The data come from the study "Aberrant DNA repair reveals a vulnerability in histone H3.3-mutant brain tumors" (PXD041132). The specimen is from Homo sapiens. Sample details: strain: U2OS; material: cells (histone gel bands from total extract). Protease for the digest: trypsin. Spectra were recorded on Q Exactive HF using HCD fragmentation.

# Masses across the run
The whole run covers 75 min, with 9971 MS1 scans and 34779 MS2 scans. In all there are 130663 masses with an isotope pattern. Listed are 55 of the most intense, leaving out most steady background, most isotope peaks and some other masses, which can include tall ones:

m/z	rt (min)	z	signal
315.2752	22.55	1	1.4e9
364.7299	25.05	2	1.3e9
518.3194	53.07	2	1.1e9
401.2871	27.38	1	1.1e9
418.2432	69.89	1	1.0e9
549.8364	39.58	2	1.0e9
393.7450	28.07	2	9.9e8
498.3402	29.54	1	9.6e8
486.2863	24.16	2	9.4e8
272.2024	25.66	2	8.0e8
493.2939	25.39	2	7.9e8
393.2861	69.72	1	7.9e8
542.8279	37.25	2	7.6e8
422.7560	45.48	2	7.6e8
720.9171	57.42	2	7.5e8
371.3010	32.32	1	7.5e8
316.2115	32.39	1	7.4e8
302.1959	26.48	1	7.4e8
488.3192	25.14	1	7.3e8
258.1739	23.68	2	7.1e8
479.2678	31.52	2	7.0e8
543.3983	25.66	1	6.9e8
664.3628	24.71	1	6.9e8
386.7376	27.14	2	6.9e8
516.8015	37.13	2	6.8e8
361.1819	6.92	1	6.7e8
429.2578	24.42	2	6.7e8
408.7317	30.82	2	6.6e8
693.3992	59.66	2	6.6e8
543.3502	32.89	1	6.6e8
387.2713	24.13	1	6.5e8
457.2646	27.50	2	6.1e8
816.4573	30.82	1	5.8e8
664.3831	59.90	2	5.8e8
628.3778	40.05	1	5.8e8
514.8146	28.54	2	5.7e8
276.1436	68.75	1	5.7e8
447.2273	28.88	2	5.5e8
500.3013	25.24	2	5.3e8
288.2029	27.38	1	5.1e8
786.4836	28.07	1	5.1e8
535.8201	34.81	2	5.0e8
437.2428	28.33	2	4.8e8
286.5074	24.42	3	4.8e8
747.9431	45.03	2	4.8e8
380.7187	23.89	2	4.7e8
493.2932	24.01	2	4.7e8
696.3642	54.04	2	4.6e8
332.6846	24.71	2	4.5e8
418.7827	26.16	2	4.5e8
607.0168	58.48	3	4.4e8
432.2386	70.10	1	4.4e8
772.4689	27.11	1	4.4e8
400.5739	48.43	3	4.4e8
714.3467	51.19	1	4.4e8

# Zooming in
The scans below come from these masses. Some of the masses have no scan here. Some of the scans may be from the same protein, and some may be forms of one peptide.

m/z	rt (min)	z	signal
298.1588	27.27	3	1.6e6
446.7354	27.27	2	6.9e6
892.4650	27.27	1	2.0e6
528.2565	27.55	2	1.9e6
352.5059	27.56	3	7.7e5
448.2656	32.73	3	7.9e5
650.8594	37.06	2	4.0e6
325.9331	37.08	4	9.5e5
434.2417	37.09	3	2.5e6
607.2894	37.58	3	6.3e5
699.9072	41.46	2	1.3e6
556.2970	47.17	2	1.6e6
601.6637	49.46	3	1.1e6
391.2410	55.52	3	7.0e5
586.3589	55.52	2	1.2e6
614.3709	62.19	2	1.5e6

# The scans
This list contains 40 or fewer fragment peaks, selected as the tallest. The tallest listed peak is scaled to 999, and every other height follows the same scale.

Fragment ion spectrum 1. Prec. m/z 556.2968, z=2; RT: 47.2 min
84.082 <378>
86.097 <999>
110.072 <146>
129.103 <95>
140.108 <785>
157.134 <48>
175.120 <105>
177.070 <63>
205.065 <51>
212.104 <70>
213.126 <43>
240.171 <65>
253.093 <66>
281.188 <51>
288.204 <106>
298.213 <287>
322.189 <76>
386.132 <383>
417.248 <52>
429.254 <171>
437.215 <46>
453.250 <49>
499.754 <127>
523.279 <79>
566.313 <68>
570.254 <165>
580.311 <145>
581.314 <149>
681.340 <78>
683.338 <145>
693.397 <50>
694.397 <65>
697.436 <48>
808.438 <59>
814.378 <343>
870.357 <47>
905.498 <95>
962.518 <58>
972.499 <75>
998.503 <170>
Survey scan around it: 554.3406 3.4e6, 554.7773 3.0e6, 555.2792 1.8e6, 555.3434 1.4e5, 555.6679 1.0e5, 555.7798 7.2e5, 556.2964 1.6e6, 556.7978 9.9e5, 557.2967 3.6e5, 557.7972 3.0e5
Matches:
- IK[Propionyl]MLK[Propionyl]HDD | 0.90
Source protein: ATPase inhibitor, mitochondrial (ATP5IF1, Q9UII2)
Peak identities: 386.132: y3; 570.254: y4; 683.338: y5; 814.378: y6; 998.503: y7; 499.754: y7++; 298.213: b2; 429.254: b3; 281.188: b2-NH3; 253.093: int. HD; 322.189: int. K[Propionyl]H; 437.215: int. K[Propionyl]HD; 566.313: int. MLK[Propionyl]H; 86.097: L/I immonium; 110.072: H immonium

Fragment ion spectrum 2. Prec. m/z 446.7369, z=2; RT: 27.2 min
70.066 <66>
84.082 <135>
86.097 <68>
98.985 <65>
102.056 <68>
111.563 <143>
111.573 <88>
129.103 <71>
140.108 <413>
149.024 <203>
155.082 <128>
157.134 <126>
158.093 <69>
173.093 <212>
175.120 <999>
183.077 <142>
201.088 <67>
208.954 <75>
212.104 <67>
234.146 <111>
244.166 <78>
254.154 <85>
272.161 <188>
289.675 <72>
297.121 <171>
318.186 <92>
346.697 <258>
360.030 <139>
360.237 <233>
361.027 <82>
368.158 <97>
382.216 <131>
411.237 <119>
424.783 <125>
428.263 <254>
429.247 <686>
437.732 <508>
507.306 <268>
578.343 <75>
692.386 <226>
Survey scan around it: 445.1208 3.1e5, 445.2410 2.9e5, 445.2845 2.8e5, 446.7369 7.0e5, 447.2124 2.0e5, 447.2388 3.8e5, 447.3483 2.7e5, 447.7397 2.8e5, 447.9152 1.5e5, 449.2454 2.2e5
Matches:
- EAGGAFGKR | 0.99
Source protein: ATPase inhibitor, mitochondrial (ATP5IF1, Q9UII2)
Peak identities: 175.120: y1; 360.237: y3; 507.306: y4; 254.154: y4++; 578.343: y5; 289.675: y5++; 318.186: y6++; 692.386: y7; 346.697: y7++; 382.216: y8++; 201.088: b2; 158.093: y1-NH3; 183.077: b2-H2O; 297.121: b4-H2O; 368.158: b5-H2O; 102.056: a1; 173.093: a2; 437.732: parent-H2O++; 84.082: K-NH3 immonium

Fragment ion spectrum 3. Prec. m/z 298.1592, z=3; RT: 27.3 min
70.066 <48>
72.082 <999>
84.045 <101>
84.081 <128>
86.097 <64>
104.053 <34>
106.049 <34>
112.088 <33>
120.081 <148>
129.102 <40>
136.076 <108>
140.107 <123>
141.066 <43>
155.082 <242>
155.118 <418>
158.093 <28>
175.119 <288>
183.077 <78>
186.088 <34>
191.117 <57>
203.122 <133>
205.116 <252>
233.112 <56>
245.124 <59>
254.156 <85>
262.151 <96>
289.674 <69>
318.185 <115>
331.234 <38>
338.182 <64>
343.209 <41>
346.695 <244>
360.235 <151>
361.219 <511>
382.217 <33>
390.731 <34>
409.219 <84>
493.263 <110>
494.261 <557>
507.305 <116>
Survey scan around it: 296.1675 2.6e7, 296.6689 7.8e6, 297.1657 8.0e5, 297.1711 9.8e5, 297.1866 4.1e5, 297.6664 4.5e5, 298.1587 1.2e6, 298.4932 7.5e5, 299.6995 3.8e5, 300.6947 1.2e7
Same neutral mass as scan 2, at another charge and at about the same time. The peaks in common include that scan's y1, y3, y4, y4++, y5++, y6++, y7++ and y8++.
Matches:
- EAGGAFGKR | 0.99
Source protein: ATPase inhibitor, mitochondrial (ATP5IF1, Q9UII2)
Peak identities: 175.119: y1; 360.235: y3; 507.305: y4; 254.156: y4++; 289.674: y5++; 318.185: y6++; 346.695: y7++; 382.217: y8++; 158.093: y1-NH3; 343.209: y3-NH3; 338.182: y7-NH3++; 183.077: b2-H2O; 186.088: int. AGG; 84.045: E-H2O immonium; 84.081: K-NH3 immonium; 112.088: R-NH3 immonium; 120.081: F immonium

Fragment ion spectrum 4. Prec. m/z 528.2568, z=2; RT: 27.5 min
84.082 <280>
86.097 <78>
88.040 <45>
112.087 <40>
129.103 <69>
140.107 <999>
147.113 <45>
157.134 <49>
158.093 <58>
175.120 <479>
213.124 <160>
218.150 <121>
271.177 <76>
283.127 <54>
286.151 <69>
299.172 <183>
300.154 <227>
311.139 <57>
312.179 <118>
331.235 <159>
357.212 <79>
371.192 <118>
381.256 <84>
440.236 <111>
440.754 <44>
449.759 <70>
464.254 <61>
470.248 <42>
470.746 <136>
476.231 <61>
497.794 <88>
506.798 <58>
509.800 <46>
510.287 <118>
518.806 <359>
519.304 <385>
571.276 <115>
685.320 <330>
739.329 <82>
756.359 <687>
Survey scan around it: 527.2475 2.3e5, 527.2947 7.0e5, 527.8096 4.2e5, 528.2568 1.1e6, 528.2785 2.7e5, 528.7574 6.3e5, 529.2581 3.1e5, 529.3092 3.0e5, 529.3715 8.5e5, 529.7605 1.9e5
Matches:
- DK[Propionyl]ANMQHR | 0.90
Source protein: Heterogeneous nuclear ribonucleoprotein H (HNRNPH1, P31943) (or a close relative)
Peak identities: 175.120: y1; 312.179: y2; 440.236: y3; 571.276: y4; 685.320: y5; 756.359: y6; 470.746: y7++; 300.154: b2; 371.192: b3; 158.093: y1-NH3; 739.329: y6-NH3; 283.127: b2-NH3; 88.040: a1; 112.087: R-NH3 immonium

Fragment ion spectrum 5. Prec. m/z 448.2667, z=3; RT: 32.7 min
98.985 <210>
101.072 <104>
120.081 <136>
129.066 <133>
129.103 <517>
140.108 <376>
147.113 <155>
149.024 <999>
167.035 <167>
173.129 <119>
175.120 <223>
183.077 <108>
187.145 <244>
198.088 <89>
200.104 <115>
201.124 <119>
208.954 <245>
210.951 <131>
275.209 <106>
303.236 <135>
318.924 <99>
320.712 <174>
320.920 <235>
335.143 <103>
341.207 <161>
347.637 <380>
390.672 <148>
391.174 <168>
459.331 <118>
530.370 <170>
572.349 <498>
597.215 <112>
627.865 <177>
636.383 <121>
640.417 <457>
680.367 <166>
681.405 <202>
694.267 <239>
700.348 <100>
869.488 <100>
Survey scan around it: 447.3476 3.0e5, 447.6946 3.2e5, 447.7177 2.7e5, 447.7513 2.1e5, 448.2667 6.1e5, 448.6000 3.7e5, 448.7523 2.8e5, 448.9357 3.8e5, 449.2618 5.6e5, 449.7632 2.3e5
Matches:
- AQSREQLAALKK | 0.99
Source protein: ATPase inhibitor, mitochondrial (ATP5IF1, Q9UII2)
Peak identities: 147.113: y1; 275.209: y2; 459.331: y4; 530.370: y5; 572.349: y10++; 636.383: y11++; 200.104: b2; 700.348: b6; 129.103: y1-H2O; 627.865: y11-NH3++; 183.077: b2-NH3; 101.072: Q immonium

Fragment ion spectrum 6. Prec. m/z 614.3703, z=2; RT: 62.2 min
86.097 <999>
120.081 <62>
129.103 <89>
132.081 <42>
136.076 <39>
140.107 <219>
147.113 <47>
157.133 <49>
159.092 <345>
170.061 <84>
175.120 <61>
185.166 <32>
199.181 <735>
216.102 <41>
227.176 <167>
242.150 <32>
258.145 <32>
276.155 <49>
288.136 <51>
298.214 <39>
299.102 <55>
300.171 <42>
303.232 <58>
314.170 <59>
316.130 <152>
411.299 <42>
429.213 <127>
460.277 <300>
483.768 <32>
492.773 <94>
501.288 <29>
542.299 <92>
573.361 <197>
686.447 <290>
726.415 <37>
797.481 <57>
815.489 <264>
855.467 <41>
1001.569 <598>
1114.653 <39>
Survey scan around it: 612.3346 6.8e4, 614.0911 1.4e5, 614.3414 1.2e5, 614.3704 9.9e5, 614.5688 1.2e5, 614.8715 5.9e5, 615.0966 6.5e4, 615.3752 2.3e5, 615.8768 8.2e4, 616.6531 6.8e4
Matches:
- IIWELIK[Propionyl]EK | 0.90
Source protein: Isocitrate dehydrogenase [NADP] cytoplasmic (IDH1, O75874)
Peak identities: 147.113: y1; 276.155: y2; 460.277: y3; 573.361: y4; 686.447: y5; 815.489: y6; 1001.569: y7; 501.288: y7++; 1114.653: y8; 227.176: b2; 542.299: b4; 129.103: y1-H2O; 258.145: y2-H2O; 797.481: y6-H2O; 492.773: y7-NH3++; 199.181: a2; 288.136: int. WE-CO; 298.214: int. IK[Propionyl]; 300.171: int. IW; 314.170: int. K[Propionyl]E; 316.130: int. WE; 411.299: int. LIK[Propionyl]; 429.213: int. IWE; 86.097: L/I immonium; 159.092: W immonium

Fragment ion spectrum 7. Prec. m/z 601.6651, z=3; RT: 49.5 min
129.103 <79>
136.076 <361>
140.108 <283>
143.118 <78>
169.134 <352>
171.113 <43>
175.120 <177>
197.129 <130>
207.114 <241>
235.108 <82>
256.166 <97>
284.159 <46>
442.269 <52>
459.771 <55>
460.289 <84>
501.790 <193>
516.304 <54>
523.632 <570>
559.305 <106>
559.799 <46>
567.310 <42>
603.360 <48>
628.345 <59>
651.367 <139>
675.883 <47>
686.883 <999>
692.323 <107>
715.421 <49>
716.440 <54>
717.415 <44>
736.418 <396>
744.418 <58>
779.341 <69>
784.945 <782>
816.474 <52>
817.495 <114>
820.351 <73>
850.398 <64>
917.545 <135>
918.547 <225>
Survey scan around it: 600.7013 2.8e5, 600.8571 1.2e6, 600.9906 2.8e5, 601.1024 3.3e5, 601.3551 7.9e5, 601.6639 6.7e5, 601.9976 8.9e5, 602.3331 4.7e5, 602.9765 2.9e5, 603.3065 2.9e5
Matches:
- YAPVAK[Propionyl]DLASRDVVSR | 0.90
Source protein: Succinate dehydrogenase [ubiquinone] flavoprotein subunit, mitochondrial (SDHA, P31040)
Peak identities: 175.120: y1; 460.289: y4; 501.790: y9++; 559.305: y10++; 651.367: y11++; 686.883: y12++; 736.418: y13++; 784.945: y14++; 523.632: y14+++; 235.108: b2; 207.114: a2; 143.118: int. VA-CO; 169.134: int. PV-CO; 171.113: int. VA; 197.129: int. PV; 256.166: int. AK[Propionyl]; 136.076: Y immonium

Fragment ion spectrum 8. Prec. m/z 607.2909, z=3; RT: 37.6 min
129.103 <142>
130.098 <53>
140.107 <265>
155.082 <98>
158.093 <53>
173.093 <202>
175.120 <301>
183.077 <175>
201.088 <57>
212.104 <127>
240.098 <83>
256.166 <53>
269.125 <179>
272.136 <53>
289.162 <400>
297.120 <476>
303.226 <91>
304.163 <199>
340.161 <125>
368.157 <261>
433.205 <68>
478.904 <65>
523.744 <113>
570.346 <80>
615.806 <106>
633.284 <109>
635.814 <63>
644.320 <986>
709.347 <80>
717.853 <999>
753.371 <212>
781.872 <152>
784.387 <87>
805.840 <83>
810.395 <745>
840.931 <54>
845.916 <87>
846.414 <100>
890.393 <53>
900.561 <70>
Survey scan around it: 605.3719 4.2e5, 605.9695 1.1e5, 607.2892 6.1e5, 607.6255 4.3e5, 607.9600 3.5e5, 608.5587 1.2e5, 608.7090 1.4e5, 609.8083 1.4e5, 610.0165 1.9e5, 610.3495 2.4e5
Relative to scan 2, this peptide measures about 927.39 Da heavier. Shared peaks include that scan's b2 and y1. Shifted by that mass, divided by the ion's charge: that scan's y4++ to 717.853 (y11++ here), y5++ to 753.371 (y12++ here), y6++ to 781.872 (y13++ here), y7++ to 810.395 (y14++ here), y8++ to 845.916 (y15++ here).
Matches:
- EAGGAFGK[Propionyl]REQAEEER | 0.90
Source protein: ATPase inhibitor, mitochondrial (ATP5IF1, Q9UII2)
Peak identities: 175.120: y1; 304.163: y2; 433.205: y3; 633.284: y5; 890.393: y7; 523.744: y8++; 615.806: y9++; 644.320: y10++; 717.853: y11++; 753.371: y12++; 781.872: y13++; 810.395: y14++; 845.916: y15++; 201.088: b2; 158.093: y1-NH3; 635.814: y10-NH3++; 709.347: y11-NH3++; 183.077: b2-H2O; 240.098: b3-H2O; 297.120: b4-H2O; 368.157: b5-H2O; 173.093: a2; 846.414: y15++ isotope

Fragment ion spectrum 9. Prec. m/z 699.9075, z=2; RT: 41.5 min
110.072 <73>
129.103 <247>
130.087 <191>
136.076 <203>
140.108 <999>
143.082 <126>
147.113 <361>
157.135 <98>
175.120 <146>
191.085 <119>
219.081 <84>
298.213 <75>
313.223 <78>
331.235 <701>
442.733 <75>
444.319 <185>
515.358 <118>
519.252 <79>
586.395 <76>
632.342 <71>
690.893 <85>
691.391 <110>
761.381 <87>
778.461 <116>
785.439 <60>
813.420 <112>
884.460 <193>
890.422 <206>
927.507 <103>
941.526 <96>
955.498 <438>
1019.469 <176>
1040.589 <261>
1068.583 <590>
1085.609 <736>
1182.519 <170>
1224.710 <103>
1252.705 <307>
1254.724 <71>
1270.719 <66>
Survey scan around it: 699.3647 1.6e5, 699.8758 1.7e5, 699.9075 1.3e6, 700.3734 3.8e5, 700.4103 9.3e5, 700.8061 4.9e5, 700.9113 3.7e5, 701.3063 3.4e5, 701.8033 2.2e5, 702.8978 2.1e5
Matches:
- AQSREQLAALK[Propionyl]K | 0.40
- none of these | 0.60
Source protein: ATPase inhibitor, mitochondrial (ATP5IF1, Q9UII2), if the peptide is right
Peak identities: 147.113: y1; 331.235: y2; 444.319: y3; 515.358: y4; 586.395: y5; 813.420: b7; 884.460: b8; 442.733: b8++; 955.498: b9; 1068.583: b10; 1252.705: b11; 129.103: y1-H2O; 130.087: y1-NH3; 313.223: y2-H2O; 927.507: a9; 1040.589: a10; 1224.710: a11; 691.391: parent-NH3++; 143.082: int. AA; 298.213: int. LK[Propionyl]

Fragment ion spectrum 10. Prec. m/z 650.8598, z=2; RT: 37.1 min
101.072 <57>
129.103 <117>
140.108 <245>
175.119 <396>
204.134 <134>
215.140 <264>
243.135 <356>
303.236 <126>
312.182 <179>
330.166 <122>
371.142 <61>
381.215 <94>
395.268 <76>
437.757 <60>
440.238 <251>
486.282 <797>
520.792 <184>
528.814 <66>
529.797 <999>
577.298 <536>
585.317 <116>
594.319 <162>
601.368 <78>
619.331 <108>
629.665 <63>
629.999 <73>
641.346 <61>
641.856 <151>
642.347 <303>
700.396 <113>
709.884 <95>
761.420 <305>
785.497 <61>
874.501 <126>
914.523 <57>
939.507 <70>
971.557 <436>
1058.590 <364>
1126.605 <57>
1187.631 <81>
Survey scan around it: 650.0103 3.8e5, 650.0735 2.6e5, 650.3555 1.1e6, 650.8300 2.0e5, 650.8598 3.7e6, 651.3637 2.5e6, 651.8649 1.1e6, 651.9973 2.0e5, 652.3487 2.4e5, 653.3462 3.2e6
Matches:
- IESPLK[Propionyl]HQHR | 0.90
Source protein: mRNA export factor RAE1 (RAE1, P78406)
Peak identities: 175.119: y1; 312.182: y2; 440.238: y3; 577.298: y4; 761.420: y5; 381.215: y5++; 874.501: y6; 437.757: y6++; 971.557: y7; 486.282: y7++; 1058.590: y8; 529.797: y8++; 1187.631: y9; 594.319: y9++; 243.135: b2; 330.166: b3; 1126.605: b9; 520.792: y8-H2O++; 585.317: y9-H2O++; 215.140: a2; 641.856: parent-H2O++; 642.347: parent-NH3++; 395.268: int. PLK[Propionyl]; 101.072: Q immonium

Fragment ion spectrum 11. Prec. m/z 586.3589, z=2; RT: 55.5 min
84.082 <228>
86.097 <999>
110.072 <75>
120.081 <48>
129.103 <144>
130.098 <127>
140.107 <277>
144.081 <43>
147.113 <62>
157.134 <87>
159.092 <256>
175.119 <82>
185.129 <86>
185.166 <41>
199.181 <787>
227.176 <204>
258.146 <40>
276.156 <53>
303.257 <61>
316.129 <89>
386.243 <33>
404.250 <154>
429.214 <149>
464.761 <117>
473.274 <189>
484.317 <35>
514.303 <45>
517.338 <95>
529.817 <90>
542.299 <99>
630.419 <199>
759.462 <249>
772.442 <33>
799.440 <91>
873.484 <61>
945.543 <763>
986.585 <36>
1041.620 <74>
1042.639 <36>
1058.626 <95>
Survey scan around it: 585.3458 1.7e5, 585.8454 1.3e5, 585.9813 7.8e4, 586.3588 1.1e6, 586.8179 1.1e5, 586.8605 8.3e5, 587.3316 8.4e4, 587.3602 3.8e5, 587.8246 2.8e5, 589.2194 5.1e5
Compared with scan 6, the neutral mass is about 56.02 Da lighter. Recurring here: that scan's b2, b4, y1 and y2. Moved by the same mass: that scan's y3 to 404.250, y4 to 517.338, y5 to 630.419, y6 to 759.462, y7 to 945.543.
Matches:
- IIWELIKEK | 0.99
Source protein: Isocitrate dehydrogenase [NADP] cytoplasmic (IDH1, O75874)
Peak identities: 147.113: y1; 276.156: y2; 404.250: y3; 517.338: y4; 630.419: y5; 759.462: y6; 945.543: y7; 473.274: y7++; 1058.626: y8; 529.817: y8++; 227.176: b2; 542.299: b4; 129.103: y1-H2O; 258.146: y2-H2O; 386.243: y3-H2O; 464.761: y7-NH3++; 199.181: a2; 514.303: a4; 316.129: int. WE; 429.214: int. IWE; 484.317: int. ELIK; 84.082: K-NH3 immonium; 86.097: L/I immonium; 159.092: W immonium

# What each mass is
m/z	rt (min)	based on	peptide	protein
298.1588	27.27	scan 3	EAGGAFGKR	ATP5IF1
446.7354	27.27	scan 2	EAGGAFGKR	ATP5IF1
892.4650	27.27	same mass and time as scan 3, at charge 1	EAGGAFGKR	ATP5IF1
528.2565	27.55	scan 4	DK[Propionyl]ANMQHR	HNRNPH1 (or a close relative)
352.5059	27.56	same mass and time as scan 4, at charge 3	DK[Propionyl]ANMQHR	HNRNPH1 (or a close relative)
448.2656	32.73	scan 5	AQSREQLAALKK	ATP5IF1
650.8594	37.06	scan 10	IESPLK[Propionyl]HQHR	RAE1
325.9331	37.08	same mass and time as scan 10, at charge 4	IESPLK[Propionyl]HQHR	RAE1
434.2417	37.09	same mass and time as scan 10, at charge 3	IESPLK[Propionyl]HQHR	RAE1
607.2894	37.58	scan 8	EAGGAFGK[Propionyl]REQAEEER	ATP5IF1
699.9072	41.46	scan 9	AQSREQLAALK[Propionyl]K (only a guess)	ATP5IF1, if the peptide is right
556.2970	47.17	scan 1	IK[Propionyl]MLK[Propionyl]HDD	ATP5IF1
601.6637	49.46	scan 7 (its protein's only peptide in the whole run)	YAPVAK[Propionyl]DLASRDVVSR	SDHA (rests on one peptide)
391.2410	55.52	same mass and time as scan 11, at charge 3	IIWELIKEK	IDH1
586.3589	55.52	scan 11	IIWELIKEK	IDH1
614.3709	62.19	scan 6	IIWELIK[Propionyl]EK	IDH1

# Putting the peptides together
- Scans 1, 2, 3, 5 and 8: 4 peptides of ATPase inhibitor, mitochondrial (ATP5IF1, Q9UII2). These scans cover residues 42-57, 61-72 and 99-106 of its 106 residues. Scan 9 may belong here too.